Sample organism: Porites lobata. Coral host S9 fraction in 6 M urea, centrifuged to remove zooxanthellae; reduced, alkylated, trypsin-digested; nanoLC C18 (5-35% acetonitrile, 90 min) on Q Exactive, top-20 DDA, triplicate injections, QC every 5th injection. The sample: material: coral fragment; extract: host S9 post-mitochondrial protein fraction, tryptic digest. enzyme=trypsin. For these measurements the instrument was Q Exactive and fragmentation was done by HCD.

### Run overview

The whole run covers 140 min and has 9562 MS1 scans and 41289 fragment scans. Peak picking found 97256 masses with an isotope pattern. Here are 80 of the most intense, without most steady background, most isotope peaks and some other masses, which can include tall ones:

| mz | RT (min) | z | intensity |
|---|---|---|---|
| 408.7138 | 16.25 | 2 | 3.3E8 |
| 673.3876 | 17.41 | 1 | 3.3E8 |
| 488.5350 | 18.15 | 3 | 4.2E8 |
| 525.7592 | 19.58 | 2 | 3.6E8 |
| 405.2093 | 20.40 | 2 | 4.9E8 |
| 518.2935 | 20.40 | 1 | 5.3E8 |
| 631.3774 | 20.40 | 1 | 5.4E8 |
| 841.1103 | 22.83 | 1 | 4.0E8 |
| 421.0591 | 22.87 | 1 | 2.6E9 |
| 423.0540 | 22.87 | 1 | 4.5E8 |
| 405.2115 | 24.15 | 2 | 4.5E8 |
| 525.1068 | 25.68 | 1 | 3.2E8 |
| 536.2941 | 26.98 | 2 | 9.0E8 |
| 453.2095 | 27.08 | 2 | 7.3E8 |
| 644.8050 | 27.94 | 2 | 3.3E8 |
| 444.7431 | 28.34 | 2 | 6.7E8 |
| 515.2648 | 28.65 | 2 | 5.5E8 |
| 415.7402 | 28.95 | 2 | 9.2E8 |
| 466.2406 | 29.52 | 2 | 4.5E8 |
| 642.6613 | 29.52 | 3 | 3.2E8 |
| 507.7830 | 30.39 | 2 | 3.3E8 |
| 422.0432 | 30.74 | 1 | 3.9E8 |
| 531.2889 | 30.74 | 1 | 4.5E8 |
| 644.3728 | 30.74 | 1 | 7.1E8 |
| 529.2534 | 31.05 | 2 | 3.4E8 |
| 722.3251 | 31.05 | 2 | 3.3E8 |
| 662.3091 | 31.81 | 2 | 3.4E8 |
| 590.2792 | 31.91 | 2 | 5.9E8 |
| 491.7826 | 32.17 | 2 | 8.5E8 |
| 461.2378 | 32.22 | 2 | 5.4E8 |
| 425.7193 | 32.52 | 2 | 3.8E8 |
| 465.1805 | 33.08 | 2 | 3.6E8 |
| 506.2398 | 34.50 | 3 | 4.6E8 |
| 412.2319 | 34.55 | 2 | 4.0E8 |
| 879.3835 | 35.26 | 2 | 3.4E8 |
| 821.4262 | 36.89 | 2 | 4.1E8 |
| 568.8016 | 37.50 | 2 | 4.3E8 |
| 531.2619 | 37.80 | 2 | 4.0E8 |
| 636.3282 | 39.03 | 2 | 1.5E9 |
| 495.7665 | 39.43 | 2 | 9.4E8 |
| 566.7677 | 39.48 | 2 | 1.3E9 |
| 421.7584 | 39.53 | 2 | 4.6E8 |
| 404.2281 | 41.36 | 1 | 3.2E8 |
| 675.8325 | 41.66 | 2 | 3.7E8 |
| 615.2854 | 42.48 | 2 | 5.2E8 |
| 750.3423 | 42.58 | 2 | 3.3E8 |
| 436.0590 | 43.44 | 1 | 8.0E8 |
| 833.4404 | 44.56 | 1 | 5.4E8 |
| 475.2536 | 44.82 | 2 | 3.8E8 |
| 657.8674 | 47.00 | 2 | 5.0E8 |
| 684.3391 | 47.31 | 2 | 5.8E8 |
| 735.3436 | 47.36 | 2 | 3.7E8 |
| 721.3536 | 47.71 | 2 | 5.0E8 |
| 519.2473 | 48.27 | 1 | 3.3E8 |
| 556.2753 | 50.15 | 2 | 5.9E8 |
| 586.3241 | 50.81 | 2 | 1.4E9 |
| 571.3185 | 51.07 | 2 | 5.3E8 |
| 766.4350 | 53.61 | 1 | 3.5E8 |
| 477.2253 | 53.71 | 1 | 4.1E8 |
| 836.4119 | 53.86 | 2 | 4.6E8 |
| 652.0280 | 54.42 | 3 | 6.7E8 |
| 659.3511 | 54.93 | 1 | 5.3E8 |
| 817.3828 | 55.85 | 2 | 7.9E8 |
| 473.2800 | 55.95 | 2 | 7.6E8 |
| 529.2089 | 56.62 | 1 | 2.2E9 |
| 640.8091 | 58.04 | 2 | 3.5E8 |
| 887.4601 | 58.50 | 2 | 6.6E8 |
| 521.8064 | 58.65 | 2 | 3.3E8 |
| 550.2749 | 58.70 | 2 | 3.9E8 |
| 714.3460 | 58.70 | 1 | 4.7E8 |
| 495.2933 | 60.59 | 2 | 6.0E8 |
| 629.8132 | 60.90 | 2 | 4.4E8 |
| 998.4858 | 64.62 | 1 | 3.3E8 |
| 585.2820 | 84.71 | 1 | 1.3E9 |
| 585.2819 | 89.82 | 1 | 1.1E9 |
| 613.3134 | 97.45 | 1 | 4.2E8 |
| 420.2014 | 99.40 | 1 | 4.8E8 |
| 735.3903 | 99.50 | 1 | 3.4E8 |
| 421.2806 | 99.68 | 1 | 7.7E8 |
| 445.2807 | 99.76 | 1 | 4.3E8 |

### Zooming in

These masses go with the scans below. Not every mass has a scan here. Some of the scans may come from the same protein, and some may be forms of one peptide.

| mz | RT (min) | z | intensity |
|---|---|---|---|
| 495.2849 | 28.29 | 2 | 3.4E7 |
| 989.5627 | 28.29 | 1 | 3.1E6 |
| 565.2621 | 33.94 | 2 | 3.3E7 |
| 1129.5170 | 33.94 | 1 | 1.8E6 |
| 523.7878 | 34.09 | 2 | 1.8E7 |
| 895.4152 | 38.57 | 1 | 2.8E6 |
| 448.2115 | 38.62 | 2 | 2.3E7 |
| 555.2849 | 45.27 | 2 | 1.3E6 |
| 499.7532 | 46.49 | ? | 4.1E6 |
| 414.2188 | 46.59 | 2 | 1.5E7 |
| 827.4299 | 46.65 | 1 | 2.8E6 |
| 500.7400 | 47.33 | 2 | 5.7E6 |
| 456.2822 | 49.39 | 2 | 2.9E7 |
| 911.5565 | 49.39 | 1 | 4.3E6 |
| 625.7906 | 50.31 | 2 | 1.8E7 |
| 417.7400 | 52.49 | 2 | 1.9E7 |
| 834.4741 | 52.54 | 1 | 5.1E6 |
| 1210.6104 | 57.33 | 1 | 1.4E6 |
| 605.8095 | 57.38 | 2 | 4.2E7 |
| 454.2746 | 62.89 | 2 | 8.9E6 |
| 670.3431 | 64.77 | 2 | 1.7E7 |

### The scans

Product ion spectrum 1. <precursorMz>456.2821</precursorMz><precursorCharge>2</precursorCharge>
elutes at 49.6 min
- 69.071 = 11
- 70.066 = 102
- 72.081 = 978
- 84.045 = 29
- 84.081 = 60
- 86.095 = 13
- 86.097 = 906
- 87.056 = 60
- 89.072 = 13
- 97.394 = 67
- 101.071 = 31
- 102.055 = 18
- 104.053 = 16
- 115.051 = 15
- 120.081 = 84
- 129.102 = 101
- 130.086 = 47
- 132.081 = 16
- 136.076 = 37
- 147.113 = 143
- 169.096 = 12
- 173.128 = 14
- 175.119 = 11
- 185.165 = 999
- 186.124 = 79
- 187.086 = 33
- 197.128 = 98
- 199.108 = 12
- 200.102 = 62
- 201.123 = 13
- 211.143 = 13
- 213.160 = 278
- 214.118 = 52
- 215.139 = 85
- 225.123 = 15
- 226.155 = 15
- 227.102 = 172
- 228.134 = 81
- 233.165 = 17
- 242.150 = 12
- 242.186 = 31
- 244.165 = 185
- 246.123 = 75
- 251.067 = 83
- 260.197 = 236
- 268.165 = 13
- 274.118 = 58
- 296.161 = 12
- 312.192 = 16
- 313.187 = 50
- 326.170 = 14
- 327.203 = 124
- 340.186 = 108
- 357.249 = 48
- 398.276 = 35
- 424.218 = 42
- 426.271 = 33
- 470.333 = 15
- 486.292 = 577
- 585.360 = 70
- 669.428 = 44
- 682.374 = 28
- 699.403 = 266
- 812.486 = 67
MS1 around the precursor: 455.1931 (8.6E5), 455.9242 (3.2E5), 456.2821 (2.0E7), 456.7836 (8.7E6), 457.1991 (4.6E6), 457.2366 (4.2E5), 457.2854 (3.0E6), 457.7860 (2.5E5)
Likeliest peptide: VLNVPEIK
Confidence: 0.90
Close rivals: n/a
From: Glutathione S-transferase (PLOB_00001182, A0ABN8Q261)
Labelled peaks: 70.066 -> Imm-P, 72.081 -> Imm-V, 84.045 -> Imm-E-H2O, 84.081 -> Imm-K-NH3, 86.097 -> Imm-L/I, 87.056 -> Imm-N, 102.055 -> Imm-E, 129.102 -> y1-H2O, 130.086 -> y1-NH3, 147.113 -> y1, 185.165 -> a2, 186.124 -> int. NV-CO, 197.128 -> int. VP, 199.108 -> int. PE-CO, 213.160 -> b2, 214.118 -> int. NV, 227.102 -> int. PE, 228.134 -> int. LN, 242.186 -> y2-H2O, 260.197 -> y2, 326.170 -> int. VPE, 327.203 -> b3, 340.186 -> int. PEI, 398.276 -> a4, 426.271 -> b4, 486.292 -> y4, 585.360 -> y5, 682.374 -> y6-NH3, 699.403 -> y6, 812.486 -> y7

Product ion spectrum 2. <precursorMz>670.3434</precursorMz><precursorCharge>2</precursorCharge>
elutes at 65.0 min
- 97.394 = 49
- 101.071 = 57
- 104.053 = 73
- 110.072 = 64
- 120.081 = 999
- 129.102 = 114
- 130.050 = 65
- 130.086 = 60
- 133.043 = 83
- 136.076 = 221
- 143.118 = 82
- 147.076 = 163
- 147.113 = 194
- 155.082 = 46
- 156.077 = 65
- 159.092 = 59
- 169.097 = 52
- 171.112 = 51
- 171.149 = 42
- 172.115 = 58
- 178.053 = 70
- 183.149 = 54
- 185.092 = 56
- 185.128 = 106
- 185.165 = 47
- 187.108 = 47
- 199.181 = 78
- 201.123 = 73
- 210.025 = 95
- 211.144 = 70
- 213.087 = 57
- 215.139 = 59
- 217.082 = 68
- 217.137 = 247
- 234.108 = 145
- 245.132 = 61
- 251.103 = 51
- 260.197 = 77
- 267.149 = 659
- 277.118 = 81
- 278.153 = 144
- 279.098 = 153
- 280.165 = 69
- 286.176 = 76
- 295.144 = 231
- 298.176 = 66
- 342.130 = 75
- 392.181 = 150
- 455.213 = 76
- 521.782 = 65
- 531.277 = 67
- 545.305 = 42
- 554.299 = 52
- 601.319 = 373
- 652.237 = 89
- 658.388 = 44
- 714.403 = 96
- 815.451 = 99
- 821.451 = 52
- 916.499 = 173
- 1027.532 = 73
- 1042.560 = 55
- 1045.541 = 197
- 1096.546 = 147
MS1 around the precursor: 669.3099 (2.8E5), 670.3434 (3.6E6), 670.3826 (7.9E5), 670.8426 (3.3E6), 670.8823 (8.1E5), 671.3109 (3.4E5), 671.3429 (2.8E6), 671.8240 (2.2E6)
Likeliest peptide: FFETTLPDELK
Confidence: 0.99
Close rivals: n/a
From: Glutathione S-transferase (PLOB_00001182, A0ABN8Q261)
Labelled peaks: 120.081 -> Imm-F, 129.102 -> y1-H2O, 130.086 -> y1-NH3, 147.113 -> y1, 183.149 -> int. LP-CO, 185.092 -> int. PD-CO, 211.144 -> int. LP, 213.087 -> int. PD, 215.139 -> int. TL, 260.197 -> y2, 267.149 -> a2, 277.118 -> int. FE, 295.144 -> b2, 342.130 -> int. PDE, 455.213 -> int. LPDE, 601.319 -> y5, 714.403 -> y6, 815.451 -> y7, 916.499 -> y8, 1027.532 -> y9-H2O, 1045.541 -> y9

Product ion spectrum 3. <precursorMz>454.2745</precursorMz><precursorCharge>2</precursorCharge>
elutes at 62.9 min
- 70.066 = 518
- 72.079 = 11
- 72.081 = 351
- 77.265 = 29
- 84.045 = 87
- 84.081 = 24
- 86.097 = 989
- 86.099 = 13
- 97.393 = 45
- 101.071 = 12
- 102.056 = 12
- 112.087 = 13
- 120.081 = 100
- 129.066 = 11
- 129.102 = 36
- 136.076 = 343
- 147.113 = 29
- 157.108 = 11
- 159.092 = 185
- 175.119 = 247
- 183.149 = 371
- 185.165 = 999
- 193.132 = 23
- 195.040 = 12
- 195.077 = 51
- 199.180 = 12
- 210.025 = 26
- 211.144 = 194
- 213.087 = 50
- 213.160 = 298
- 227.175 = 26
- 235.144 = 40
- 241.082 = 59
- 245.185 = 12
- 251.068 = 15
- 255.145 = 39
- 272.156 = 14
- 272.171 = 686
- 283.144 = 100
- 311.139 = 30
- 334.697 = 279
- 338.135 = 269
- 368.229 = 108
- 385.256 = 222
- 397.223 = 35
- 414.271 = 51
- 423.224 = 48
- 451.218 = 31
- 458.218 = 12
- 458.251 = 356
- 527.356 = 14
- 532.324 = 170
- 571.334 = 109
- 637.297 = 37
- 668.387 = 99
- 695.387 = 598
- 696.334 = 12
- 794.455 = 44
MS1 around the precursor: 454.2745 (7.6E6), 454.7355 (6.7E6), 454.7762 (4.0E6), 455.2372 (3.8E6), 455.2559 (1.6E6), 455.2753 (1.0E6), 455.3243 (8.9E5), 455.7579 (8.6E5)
Likeliest peptide: LVYFPIR
Confidence: 0.95
Close rivals: n/a
From: Glutathione S-transferase (PLOB_00001182, A0ABN8Q261)
Labelled peaks: 70.066 -> Imm-P, 72.081 -> Imm-V, 86.097 -> Imm-L/I, 112.087 -> Imm-R-NH3, 120.081 -> Imm-F, 136.076 -> Imm-Y, 157.108 -> y1-H2O, 175.119 -> y1, 183.149 -> int. PI-CO, 185.165 -> a2, 211.144 -> int. PI, 213.160 -> b2, 283.144 -> int. YF-CO, 311.139 -> int. YF, 368.229 -> y3-NH3, 385.256 -> y3, 532.324 -> y4, 695.387 -> y5, 794.455 -> y6

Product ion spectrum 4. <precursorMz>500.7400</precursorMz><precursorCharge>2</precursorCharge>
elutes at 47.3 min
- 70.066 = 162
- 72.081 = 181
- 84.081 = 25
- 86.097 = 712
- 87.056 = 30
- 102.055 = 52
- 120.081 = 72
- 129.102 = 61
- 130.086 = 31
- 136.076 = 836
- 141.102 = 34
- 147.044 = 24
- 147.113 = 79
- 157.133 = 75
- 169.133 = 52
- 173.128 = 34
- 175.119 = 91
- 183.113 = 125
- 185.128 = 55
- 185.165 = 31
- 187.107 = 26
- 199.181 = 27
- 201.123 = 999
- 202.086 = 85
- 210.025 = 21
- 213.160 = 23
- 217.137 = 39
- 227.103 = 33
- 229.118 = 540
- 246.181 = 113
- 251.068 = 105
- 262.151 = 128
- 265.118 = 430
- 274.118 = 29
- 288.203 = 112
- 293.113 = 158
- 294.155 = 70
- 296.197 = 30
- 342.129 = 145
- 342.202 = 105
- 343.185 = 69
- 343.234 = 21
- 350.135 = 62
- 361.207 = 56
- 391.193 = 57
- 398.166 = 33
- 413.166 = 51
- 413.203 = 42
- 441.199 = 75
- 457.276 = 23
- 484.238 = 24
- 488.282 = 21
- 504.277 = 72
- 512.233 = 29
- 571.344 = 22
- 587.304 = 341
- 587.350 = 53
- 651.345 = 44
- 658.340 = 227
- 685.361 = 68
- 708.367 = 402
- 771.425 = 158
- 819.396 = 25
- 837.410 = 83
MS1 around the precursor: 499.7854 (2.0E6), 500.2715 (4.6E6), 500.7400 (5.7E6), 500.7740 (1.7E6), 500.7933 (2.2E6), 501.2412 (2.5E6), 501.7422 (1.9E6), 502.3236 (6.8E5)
Likeliest peptide: YEGFLESR
Confidence: 0.99
Close rivals: n/a
From: Glutathione S-transferase (PLOB_00001182, A0ABN8Q261)
Labelled peaks: 86.097 -> Imm-L/I, 102.055 -> Imm-E, 120.081 -> Imm-F, 136.076 -> Imm-Y, 175.119 -> y1, 262.151 -> y2, 265.118 -> a2, 293.113 -> b2, 350.135 -> b3, 391.193 -> y3, 504.277 -> y4, 651.345 -> y5, 708.367 -> y6, 819.396 -> y7-H2O, 837.410 -> y7
Probably mixed in: DLLAPEDVK, charge 2, m/z 500.27; its peaks: 147.113 -> y1, 229.118 -> b2, 246.181 -> y2, 342.202 -> b3, 361.207 -> y3, 587.304 -> y5, 658.340 -> y6, 771.425 -> y7

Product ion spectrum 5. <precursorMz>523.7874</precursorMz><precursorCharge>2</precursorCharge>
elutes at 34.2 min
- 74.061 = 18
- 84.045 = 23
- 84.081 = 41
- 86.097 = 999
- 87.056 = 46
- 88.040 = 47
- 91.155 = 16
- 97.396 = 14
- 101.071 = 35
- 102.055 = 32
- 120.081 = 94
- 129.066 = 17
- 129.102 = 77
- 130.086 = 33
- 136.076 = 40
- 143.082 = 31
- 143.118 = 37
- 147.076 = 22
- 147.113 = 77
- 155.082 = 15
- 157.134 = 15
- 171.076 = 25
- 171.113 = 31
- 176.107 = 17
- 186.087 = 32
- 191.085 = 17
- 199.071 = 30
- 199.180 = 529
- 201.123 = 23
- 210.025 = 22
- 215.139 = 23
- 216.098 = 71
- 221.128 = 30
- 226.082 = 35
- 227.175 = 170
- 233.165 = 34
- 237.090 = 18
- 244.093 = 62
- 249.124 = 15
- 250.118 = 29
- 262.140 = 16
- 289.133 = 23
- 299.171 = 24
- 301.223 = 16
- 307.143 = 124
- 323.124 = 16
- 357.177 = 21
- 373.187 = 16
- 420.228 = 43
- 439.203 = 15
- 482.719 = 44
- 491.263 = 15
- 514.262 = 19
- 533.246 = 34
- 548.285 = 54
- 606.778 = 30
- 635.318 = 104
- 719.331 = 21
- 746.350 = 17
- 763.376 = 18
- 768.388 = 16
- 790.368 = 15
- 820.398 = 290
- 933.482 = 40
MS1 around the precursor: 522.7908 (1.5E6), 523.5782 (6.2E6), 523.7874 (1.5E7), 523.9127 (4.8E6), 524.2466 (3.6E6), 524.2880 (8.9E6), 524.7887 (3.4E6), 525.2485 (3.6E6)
Likeliest peptide: ILGQSGAIC[Carbamidomethyl]K
Confidence: 0.99
Close rivals: n/a
From: Glutathione S-transferase (PLOB_00001182, A0ABN8Q261)
Labelled peaks: 84.045 -> Imm-Q-NH3, 84.081 -> Imm-K-NH3, 86.097 -> Imm-L/I, 101.071 -> Imm-Q, 129.066 -> int. GA, 129.102 -> y1-H2O, 130.086 -> y1-NH3, 143.118 -> int. LG-CO, 147.113 -> y1, 171.113 -> int. LG, 186.087 -> int. GQ, 199.180 -> a2, 216.098 -> int. QS, 227.175 -> b2, 289.133 -> y2-H2O, 299.171 -> int. LGQ, 307.143 -> y2, 373.187 -> y7-H2O²⁺, 420.228 -> y3, 491.263 -> y4, 548.285 -> y5, 635.318 -> y6, 746.350 -> y7-NH3, 763.376 -> y7, 820.398 -> y8, 933.482 -> y9

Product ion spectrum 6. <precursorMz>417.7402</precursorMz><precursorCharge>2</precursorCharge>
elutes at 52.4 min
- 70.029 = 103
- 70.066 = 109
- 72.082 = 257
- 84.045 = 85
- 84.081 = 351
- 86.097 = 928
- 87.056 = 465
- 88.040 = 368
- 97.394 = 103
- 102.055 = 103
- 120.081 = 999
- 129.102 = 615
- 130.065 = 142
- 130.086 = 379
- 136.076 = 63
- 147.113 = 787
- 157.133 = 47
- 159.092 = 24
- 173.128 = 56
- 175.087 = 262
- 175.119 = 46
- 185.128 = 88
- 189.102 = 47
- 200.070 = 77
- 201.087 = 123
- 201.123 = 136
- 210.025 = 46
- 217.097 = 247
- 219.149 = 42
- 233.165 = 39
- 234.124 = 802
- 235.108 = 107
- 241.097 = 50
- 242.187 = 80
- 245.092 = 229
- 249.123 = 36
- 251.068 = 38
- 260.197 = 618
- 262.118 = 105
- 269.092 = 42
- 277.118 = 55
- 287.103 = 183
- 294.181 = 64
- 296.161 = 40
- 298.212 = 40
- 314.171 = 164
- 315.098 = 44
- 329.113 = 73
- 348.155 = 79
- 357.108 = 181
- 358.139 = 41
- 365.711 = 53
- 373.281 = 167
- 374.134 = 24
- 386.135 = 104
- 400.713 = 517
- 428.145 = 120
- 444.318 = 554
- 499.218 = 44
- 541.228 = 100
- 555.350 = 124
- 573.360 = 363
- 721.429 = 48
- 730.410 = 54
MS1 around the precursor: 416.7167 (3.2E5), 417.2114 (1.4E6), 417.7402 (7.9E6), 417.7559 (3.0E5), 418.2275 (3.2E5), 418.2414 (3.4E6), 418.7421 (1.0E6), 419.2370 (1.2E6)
Likeliest peptide: NFEAILK
Confidence: 0.99
Close rivals: n/a
From: Glutathione S-transferase (PLOB_00001182, A0ABN8Q261)
Labelled peaks: 84.045 -> Imm-E-H2O, 84.081 -> Imm-K-NH3, 86.097 -> Imm-L/I, 87.056 -> a1, 102.055 -> Imm-E, 120.081 -> Imm-F, 129.102 -> y1-H2O, 130.086 -> y1-NH3, 147.113 -> y1, 157.133 -> int. AI-CO, 185.128 -> int. AI, 201.087 -> int. EA, 234.124 -> a2, 242.187 -> y2-H2O, 245.092 -> b2-NH3, 249.123 -> int. FE-CO, 260.197 -> y2, 262.118 -> b2, 277.118 -> int. FE, 296.161 -> int. EAI-H2O, 298.212 -> int. AIL, 314.171 -> int. EAI, 348.155 -> int. FEA, 373.281 -> y3, 374.134 -> b3-NH3, 444.318 -> y4, 555.350 -> y5-H2O, 573.360 -> y5

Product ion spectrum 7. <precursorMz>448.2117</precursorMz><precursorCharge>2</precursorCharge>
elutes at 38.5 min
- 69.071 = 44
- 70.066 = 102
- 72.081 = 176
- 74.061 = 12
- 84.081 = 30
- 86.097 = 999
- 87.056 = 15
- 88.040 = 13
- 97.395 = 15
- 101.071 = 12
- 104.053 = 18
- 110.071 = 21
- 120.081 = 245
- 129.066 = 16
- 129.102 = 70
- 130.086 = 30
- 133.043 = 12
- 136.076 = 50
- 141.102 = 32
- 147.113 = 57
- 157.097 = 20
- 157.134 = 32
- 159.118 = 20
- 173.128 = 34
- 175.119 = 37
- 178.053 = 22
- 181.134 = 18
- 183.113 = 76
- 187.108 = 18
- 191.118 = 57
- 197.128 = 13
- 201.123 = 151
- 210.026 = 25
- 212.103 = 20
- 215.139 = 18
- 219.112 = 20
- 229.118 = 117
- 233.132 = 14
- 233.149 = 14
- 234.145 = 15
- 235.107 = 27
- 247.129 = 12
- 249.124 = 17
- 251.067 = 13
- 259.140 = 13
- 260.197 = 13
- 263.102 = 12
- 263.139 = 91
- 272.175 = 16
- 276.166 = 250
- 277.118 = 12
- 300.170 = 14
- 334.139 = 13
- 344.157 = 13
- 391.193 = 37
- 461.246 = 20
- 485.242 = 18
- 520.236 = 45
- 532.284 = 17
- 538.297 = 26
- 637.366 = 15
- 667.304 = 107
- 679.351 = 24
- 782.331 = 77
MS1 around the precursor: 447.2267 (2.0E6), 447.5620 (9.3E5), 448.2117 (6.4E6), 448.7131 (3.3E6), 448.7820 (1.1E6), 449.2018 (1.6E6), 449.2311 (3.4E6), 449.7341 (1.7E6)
Likeliest peptide: IDFEDTR
Confidence: 0.95
Close rivals: n/a
From: Glutathione S-transferase (PLOB_00001182, A0ABN8Q261)
Labelled peaks: 74.061 -> Imm-T, 86.097 -> Imm-L/I, 88.040 -> Imm-D, 120.081 -> Imm-F, 175.119 -> y1, 201.123 -> a2, 229.118 -> b2, 235.107 -> int. DF-CO, 249.124 -> int. FE-CO, 259.140 -> y2-NH3, 263.102 -> int. DF, 276.166 -> y2, 277.118 -> int. FE, 391.193 -> y3, 520.236 -> y4, 667.304 -> y5, 782.331 -> y6

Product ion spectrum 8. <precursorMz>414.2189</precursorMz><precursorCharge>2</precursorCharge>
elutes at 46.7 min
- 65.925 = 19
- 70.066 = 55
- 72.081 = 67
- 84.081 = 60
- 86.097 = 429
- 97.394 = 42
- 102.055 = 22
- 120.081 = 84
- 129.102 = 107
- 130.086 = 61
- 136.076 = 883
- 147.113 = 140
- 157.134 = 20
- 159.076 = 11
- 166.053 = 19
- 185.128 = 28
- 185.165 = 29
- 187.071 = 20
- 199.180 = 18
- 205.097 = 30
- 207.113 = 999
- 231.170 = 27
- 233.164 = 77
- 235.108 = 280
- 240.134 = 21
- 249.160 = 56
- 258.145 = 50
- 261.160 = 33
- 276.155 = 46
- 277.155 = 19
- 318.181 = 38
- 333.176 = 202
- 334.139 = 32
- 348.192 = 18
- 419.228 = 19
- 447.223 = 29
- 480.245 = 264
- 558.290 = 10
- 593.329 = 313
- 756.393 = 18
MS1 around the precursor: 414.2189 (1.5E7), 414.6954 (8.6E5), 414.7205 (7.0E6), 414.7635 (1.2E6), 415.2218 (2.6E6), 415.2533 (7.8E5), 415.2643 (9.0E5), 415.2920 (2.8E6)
Likeliest peptide: AYLFGEK
Confidence: 0.99
Close rivals: n/a
From: Glutathione S-transferase (PLOB_00001182, A0ABN8Q261)
Labelled peaks: 84.081 -> Imm-K-NH3, 86.097 -> Imm-L/I, 102.055 -> Imm-E, 120.081 -> Imm-F, 129.102 -> y1-H2O, 130.086 -> y1-NH3, 136.076 -> Imm-Y, 147.113 -> y1, 159.076 -> int. GE-CO, 187.071 -> int. GE, 205.097 -> int. FG, 207.113 -> a2, 233.164 -> int. LF-CO, 235.108 -> b2, 249.160 -> int. YL-CO, 258.145 -> y2-H2O, 261.160 -> int. LF, 276.155 -> y2, 277.155 -> int. YL, 318.181 -> int. LFG, 333.176 -> y3, 334.139 -> int. FGE, 348.192 -> b3, 447.223 -> int. LFGE, 480.245 -> y4, 593.329 -> y5, 756.393 -> y6

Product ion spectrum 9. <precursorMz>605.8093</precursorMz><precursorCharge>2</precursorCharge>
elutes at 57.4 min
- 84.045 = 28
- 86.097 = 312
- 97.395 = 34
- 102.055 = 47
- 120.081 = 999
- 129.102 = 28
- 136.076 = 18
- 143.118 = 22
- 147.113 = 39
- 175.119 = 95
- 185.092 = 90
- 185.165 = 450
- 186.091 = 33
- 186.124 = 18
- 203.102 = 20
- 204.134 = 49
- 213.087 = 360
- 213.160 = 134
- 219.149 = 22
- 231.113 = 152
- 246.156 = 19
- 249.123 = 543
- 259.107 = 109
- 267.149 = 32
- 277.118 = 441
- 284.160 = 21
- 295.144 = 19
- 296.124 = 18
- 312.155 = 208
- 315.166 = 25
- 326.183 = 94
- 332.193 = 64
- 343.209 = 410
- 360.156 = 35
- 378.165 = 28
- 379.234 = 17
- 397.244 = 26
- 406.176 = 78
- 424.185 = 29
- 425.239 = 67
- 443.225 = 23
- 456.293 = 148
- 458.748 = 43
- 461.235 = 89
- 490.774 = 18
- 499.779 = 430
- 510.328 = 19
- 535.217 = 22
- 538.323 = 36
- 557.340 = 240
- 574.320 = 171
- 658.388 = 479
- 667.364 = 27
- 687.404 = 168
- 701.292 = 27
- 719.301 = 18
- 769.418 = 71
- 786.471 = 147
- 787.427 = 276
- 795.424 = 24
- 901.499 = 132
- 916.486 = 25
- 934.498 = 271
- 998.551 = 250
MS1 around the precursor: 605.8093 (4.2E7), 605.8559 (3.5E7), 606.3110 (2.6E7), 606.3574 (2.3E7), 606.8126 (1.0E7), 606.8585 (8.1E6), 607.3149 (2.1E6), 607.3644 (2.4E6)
Likeliest peptide: EFFETTLPAR
Confidence: 0.99
Close rivals: n/a
From: Glutathione S-transferase (PLOB_00001182, A0ABN8Q261)
Labelled peaks: 84.045 -> Imm-E-H2O, 86.097 -> Imm-L/I, 102.055 -> a1, 120.081 -> Imm-F, 175.119 -> y1, 185.092 -> int. TT-H2O, 203.102 -> int. TT, 246.156 -> y2, 249.123 -> a2, 259.107 -> b2-H2O, 267.149 -> int. FF-CO, 277.118 -> b2, 295.144 -> int. FF, 326.183 -> y3-NH3, 343.209 -> y3, 360.156 -> int. FET-H2O, 378.165 -> int. FET, 406.176 -> b3-H2O, 424.185 -> b3, 456.293 -> y4, 458.748 -> y8-H2O²⁺, 535.217 -> b4-H2O, 557.340 -> y5, 658.388 -> y6, 769.418 -> y7-H2O, 787.427 -> y7, 916.486 -> y8-H2O, 934.498 -> y8
Probably mixed in: IVPDVLLEQGK, charge 2, m/z 605.86; its peaks: 147.113 -> y1, 204.134 -> y2, 213.160 -> b2, 332.193 -> y3, 425.239 -> b4, 461.235 -> y4, 574.320 -> y5, 687.404 -> y6, 786.471 -> y7, 901.499 -> y8, 998.551 -> y9

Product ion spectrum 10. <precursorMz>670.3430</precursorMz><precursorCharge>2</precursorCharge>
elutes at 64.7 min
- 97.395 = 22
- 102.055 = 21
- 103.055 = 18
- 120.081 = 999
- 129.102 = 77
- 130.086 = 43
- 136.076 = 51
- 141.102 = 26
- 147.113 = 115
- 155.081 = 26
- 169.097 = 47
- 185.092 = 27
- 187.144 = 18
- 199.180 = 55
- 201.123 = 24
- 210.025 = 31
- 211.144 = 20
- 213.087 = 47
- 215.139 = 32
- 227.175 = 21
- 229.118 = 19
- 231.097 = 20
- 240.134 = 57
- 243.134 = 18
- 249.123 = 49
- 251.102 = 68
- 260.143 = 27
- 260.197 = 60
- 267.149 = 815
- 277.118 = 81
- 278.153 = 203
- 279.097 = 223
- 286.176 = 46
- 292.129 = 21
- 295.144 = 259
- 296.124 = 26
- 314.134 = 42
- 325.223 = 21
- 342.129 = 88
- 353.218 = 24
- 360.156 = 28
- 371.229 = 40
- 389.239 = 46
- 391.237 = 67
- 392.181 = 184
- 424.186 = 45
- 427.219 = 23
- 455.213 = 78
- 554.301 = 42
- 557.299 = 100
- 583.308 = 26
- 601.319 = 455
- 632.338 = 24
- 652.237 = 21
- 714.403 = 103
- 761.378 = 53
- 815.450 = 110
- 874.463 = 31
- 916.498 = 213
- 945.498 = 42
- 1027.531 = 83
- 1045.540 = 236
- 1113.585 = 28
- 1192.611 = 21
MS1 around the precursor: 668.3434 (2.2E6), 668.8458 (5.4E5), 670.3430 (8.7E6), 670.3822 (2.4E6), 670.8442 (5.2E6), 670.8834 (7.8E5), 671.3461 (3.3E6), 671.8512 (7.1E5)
The same precursor as scan 2 and at about the same time. Shared peaks include that scan's b2, y1, y2, y5, y6, y7, y8 and y9.
Likeliest peptide: FFETTLPDELK
Confidence: 0.99
Close rivals: n/a
From: Glutathione S-transferase (PLOB_00001182, A0ABN8Q261)
Labelled peaks: 102.055 -> Imm-E, 120.081 -> Imm-F, 129.102 -> y1-H2O, 130.086 -> y1-NH3, 147.113 -> y1, 185.092 -> int. PD-CO, 187.144 -> int. TL-CO, 211.144 -> int. LP, 213.087 -> int. PD, 215.139 -> int. TL, 231.097 -> int. ET, 243.134 -> int. EL, 249.123 -> int. FE-CO, 260.197 -> y2, 267.149 -> a2, 277.118 -> int. FE, 295.144 -> b2, 342.129 -> int. PDE, 371.229 -> y3-H2O, 389.239 -> y3, 424.186 -> b3, 427.219 -> int. TLPD, 455.213 -> int. LPDE, 583.308 -> y5-H2O, 601.319 -> y5, 714.403 -> y6, 815.450 -> y7, 916.498 -> y8, 1027.531 -> y9-H2O, 1045.540 -> y9, 1192.611 -> y10
Probably mixed in: LIPAAIETAVEGR, charge 2, m/z 670.38; its peaks: 227.175 -> b2, 632.338 -> y6, 761.378 -> y7, 874.463 -> y8, 945.498 -> y9, 1113.585 -> y11

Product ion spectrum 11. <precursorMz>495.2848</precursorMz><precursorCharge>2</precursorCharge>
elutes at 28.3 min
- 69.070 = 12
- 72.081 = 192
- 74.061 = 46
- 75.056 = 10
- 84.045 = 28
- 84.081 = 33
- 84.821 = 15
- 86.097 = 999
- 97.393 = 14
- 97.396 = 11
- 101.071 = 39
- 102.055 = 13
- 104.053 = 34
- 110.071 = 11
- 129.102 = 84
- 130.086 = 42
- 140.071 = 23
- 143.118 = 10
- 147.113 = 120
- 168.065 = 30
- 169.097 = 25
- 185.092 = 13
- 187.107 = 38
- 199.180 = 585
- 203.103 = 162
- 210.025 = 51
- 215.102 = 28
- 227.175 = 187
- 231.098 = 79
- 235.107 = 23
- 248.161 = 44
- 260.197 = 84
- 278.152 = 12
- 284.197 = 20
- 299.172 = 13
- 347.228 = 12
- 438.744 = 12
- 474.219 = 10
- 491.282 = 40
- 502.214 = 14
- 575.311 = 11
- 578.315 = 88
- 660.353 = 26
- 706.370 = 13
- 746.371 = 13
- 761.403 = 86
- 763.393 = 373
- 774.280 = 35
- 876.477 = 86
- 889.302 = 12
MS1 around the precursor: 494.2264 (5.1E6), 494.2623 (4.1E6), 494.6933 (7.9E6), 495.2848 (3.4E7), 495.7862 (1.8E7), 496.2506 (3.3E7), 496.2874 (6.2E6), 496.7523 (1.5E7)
Likeliest peptide: LLGQSGSVTK
Confidence: 0.99
Close rivals: n/a
From: Glutathione S-transferase (PLOB_00001182, A0ABN8Q261)
Labelled peaks: 72.081 -> Imm-V, 74.061 -> Imm-T, 84.045 -> Imm-Q-NH3, 84.081 -> Imm-K-NH3, 86.097 -> Imm-L/I, 101.071 -> Imm-Q, 129.102 -> y1-H2O, 130.086 -> y1-NH3, 147.113 -> y1, 169.097 -> int. SV-H2O, 187.107 -> int. SV, 199.180 -> a2, 227.175 -> b2, 248.161 -> y2, 284.197 -> b3, 299.172 -> int. LGQ, 347.228 -> y3, 438.744 -> y9²⁺, 491.282 -> y5, 578.315 -> y6, 706.370 -> y7, 746.371 -> y8-NH3, 763.393 -> y8, 876.477 -> y9

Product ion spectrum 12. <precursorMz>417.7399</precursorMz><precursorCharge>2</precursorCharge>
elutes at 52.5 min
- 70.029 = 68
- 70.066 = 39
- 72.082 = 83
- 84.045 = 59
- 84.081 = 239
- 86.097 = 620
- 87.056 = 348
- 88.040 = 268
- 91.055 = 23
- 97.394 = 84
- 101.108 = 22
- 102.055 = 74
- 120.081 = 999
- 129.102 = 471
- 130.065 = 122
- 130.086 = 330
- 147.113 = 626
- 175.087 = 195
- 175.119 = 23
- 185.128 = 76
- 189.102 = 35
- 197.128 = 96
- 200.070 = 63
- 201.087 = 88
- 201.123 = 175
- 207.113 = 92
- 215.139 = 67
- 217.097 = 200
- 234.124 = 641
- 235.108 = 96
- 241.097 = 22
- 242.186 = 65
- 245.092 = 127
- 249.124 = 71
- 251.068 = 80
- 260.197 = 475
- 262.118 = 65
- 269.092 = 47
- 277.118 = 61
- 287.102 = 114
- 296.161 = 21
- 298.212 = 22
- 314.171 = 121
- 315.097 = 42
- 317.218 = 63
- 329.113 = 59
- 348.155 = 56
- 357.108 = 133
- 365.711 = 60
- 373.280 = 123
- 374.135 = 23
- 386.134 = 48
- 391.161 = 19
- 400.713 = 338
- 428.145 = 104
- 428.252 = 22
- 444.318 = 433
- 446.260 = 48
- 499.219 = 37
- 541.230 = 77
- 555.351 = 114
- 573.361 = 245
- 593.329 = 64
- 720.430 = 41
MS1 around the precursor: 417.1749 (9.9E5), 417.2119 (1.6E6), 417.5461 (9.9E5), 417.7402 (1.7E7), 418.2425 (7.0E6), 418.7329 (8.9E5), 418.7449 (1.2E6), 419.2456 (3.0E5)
The same precursor as scan 6 and at about the same time. Shared peaks include scan 6's b2, y1, y2, y3, y4 and y5.
Likeliest peptide: NFEAILK
Confidence: 0.99
Close rivals: n/a
From: Glutathione S-transferase (PLOB_00001182, A0ABN8Q261)
Labelled peaks: 84.045 -> Imm-E-H2O, 84.081 -> Imm-K-NH3, 86.097 -> Imm-L/I, 87.056 -> a1, 101.108 -> Imm-K, 102.055 -> Imm-E, 120.081 -> Imm-F, 129.102 -> y1-H2O, 130.086 -> y1-NH3, 147.113 -> y1, 185.128 -> int. AI, 201.087 -> int. EA, 234.124 -> a2, 242.186 -> y2-H2O, 245.092 -> b2-NH3, 249.124 -> int. FE-CO, 260.197 -> y2, 262.118 -> b2, 277.118 -> int. FE, 296.161 -> int. EAI-H2O, 298.212 -> int. AIL, 314.171 -> int. EAI, 348.155 -> int. FEA, 373.280 -> y3, 374.135 -> b3-NH3, 391.161 -> b3, 444.318 -> y4, 555.351 -> y5-H2O, 573.361 -> y5, 720.430 -> y6

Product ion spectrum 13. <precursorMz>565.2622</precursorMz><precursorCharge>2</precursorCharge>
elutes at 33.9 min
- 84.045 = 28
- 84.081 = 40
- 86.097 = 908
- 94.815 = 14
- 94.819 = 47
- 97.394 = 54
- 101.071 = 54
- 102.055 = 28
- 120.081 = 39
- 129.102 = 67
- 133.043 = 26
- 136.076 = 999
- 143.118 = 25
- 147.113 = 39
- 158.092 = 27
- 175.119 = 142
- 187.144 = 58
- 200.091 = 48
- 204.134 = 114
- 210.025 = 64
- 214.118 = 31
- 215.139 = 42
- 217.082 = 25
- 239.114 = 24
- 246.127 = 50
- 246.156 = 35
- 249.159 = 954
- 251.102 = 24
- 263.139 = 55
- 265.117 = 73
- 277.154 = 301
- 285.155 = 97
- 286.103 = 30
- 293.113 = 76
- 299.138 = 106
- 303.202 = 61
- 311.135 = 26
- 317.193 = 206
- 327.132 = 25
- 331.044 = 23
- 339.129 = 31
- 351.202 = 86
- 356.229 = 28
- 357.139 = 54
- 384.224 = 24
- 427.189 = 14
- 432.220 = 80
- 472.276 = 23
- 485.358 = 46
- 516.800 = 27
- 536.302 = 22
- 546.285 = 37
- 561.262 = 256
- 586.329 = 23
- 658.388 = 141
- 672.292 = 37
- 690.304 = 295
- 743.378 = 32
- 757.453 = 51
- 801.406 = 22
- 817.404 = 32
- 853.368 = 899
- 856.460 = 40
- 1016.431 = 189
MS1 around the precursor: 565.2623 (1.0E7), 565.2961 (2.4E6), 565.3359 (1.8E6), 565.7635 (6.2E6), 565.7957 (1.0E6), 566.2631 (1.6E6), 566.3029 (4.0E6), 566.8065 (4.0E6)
Likeliest peptide: IYYEEDAAR
Confidence: 0.99
Close rivals: n/a
From: Glutathione S-transferase (PLOB_00001182, A0ABN8Q261)
Labelled peaks: 84.045 -> Imm-E-H2O, 86.097 -> Imm-L/I, 102.055 -> Imm-E, 136.076 -> Imm-Y, 158.092 -> y1-NH3, 175.119 -> y1, 246.156 -> y2, 249.159 -> a2, 265.117 -> int. YE-CO, 277.154 -> b2, 293.113 -> int. YE, 299.138 -> int. YY-CO, 317.193 -> y3, 327.132 -> int. YY, 427.189 -> y7²⁺, 432.220 -> y4, 561.262 -> y5, 672.292 -> y6-H2O, 690.304 -> y6, 853.368 -> y7, 1016.431 -> y8

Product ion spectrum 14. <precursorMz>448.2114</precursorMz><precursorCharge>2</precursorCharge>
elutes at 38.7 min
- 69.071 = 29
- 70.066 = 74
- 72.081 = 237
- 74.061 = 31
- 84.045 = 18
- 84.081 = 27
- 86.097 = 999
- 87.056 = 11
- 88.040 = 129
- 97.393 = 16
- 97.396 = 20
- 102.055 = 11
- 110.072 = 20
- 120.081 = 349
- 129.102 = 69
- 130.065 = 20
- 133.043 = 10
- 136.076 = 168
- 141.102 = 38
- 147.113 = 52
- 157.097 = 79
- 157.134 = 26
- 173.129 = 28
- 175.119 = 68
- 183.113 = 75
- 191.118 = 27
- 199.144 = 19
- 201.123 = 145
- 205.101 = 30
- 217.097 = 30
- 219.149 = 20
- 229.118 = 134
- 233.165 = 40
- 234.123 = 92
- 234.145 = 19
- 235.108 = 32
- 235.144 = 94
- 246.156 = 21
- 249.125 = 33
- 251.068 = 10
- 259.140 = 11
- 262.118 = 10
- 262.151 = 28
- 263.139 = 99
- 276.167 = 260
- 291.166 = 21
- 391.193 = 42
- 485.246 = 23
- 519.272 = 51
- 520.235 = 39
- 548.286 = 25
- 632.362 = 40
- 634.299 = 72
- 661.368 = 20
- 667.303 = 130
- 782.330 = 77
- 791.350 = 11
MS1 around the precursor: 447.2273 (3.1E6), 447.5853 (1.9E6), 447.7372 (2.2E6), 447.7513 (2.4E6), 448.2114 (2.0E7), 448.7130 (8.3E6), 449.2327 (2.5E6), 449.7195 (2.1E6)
The same precursor as scan 7 and at about the same time. The peaks in common include scan 7's b2, y1, y2, y3, y4, y5 and y6.
Likeliest peptide: IDFEDTR
Confidence: 0.95
Close rivals: n/a
From: Glutathione S-transferase (PLOB_00001182, A0ABN8Q261)
Labelled peaks: 74.061 -> Imm-T, 84.045 -> Imm-E-H2O, 86.097 -> Imm-L/I, 88.040 -> Imm-D, 102.055 -> Imm-E, 120.081 -> Imm-F, 175.119 -> y1, 201.123 -> a2, 229.118 -> b2, 259.140 -> y2-NH3, 276.167 -> y2, 391.193 -> y3, 520.235 -> y4, 667.303 -> y5, 782.330 -> y6

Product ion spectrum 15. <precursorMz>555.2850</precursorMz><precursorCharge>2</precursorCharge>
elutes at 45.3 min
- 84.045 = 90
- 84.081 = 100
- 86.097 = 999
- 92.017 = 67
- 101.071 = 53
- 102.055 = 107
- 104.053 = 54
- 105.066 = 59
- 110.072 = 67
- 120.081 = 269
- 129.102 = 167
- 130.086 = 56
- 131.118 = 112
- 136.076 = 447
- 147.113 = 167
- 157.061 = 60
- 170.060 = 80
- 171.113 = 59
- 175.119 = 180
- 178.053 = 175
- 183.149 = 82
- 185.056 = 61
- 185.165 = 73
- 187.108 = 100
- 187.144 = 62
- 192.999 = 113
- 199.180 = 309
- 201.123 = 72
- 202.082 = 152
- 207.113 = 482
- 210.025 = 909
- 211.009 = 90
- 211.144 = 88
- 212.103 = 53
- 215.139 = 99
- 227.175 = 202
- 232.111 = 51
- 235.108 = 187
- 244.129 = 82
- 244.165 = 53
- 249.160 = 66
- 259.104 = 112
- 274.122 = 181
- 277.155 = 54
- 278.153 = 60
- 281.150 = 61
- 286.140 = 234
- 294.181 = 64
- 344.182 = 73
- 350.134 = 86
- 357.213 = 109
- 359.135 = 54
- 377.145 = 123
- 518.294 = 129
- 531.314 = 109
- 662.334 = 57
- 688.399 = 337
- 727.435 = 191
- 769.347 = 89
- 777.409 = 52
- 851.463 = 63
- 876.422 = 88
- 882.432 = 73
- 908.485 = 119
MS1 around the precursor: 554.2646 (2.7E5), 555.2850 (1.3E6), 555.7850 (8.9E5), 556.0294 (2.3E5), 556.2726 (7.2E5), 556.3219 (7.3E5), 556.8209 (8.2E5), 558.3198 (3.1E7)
Likeliest peptide: SNGYGIETLR
Confidence: 0.99
Close rivals: n/a
From: Uncharacterized protein (PLOB_00003270, A0ABN8Q899)
Labelled peaks: 84.045 -> Imm-E-H2O, 86.097 -> Imm-L/I, 102.055 -> Imm-E, 136.076 -> Imm-Y, 175.119 -> y1, 185.056 -> b2-NH3, 202.082 -> b2, 259.104 -> b3, 344.182 -> int. IET, 518.294 -> y4, 688.399 -> y6, 851.463 -> y7, 908.485 -> y8

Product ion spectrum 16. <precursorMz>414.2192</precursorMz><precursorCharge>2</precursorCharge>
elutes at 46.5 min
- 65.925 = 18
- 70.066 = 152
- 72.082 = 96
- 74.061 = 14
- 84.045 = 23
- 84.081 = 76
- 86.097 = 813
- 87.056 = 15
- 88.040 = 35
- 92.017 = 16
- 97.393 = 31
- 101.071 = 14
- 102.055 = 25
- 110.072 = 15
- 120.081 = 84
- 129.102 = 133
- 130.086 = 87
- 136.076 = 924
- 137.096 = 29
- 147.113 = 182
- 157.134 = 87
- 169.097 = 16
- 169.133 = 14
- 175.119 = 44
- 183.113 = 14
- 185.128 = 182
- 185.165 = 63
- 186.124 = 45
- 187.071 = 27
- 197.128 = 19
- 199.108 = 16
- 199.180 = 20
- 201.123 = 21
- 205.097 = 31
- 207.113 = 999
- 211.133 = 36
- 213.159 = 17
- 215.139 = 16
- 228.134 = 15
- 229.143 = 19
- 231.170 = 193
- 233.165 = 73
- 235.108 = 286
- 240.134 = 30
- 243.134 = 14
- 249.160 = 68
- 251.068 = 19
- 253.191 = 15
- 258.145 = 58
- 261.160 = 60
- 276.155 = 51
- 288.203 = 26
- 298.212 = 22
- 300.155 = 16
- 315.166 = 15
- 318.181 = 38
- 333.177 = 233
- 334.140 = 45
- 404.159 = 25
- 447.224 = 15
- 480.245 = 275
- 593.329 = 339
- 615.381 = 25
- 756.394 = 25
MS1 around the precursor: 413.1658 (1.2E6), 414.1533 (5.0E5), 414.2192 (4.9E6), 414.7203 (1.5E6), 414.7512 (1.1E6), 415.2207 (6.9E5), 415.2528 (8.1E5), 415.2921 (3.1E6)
Same precursor as scan 8 and at about the same time. Recurring here: scan 8's b2, y1, y2, y3, y4, y5 and y6.
Likeliest peptide: AYLFGEK
Confidence: 0.99
Close rivals: n/a
From: Glutathione S-transferase (PLOB_00001182, A0ABN8Q261)
Labelled peaks: 84.045 -> Imm-E-H2O, 84.081 -> Imm-K-NH3, 86.097 -> Imm-L/I, 102.055 -> Imm-E, 120.081 -> Imm-F, 129.102 -> y1-H2O, 130.086 -> y1-NH3, 136.076 -> Imm-Y, 147.113 -> y1, 187.071 -> int. GE, 205.097 -> int. FG, 207.113 -> a2, 233.165 -> int. LF-CO, 235.108 -> b2, 258.145 -> y2-H2O, 261.160 -> int. LF, 276.155 -> y2, 315.166 -> y3-H2O, 318.181 -> int. LFG, 333.177 -> y3, 334.140 -> int. FGE, 447.224 -> int. LFGE, 480.245 -> y4, 593.329 -> y5, 756.394 -> y6

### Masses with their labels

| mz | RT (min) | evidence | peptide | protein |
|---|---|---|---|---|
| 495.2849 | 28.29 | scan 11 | LLGQSGSVTK | Glutathione S-transferase (A0ABN8Q261) |
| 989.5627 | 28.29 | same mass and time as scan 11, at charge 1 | LLGQSGSVTK | Glutathione S-transferase (A0ABN8Q261) |
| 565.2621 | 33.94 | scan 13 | IYYEEDAAR | Glutathione S-transferase (A0ABN8Q261) |
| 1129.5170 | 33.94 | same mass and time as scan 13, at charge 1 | IYYEEDAAR | Glutathione S-transferase (A0ABN8Q261) |
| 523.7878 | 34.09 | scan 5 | ILGQSGAIC[Carbamidomethyl]K | Glutathione S-transferase (A0ABN8Q261) |
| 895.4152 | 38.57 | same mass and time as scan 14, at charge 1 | IDFEDTR | Glutathione S-transferase (A0ABN8Q261) |
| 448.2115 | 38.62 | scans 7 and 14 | IDFEDTR | Glutathione S-transferase (A0ABN8Q261) |
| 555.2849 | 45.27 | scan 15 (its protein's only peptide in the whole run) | SNGYGIETLR | Uncharacterized protein (A0ABN8Q899) (rests on one peptide) |
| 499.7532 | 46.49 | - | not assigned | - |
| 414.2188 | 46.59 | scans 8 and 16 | AYLFGEK | Glutathione S-transferase (A0ABN8Q261) |
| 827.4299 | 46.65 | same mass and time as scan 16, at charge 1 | AYLFGEK | Glutathione S-transferase (A0ABN8Q261) |
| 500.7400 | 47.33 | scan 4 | YEGFLESR | Glutathione S-transferase (A0ABN8Q261) |
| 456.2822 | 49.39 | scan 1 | VLNVPEIK | Glutathione S-transferase (A0ABN8Q261) |
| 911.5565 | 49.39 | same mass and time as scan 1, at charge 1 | VLNVPEIK | Glutathione S-transferase (A0ABN8Q261) |
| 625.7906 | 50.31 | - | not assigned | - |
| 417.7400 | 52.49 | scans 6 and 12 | NFEAILK | Glutathione S-transferase (A0ABN8Q261) |
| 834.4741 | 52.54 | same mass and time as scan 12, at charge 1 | NFEAILK | Glutathione S-transferase (A0ABN8Q261) |
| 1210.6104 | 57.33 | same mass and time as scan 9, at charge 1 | EFFETTLPAR | Glutathione S-transferase (A0ABN8Q261) |
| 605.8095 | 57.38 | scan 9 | EFFETTLPAR | Glutathione S-transferase (A0ABN8Q261) |
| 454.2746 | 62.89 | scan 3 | LVYFPIR | Glutathione S-transferase (A0ABN8Q261) |
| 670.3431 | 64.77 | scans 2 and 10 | FFETTLPDELK | Glutathione S-transferase (A0ABN8Q261) |

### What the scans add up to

- Scans 1, 2, 3, 4, 5, 6, 7, 8, 9, 10, 11, 12, 13, 14 and 16: 11 peptides of Glutathione S-transferase (PLOB_00001182, A0ABN8Q261). These scans cover residues 6-12, 27-33, 63-72, 124-141, 249-258, 294-302, 309-318, 322-329, 334-340 and 380-387 of its 398 residues.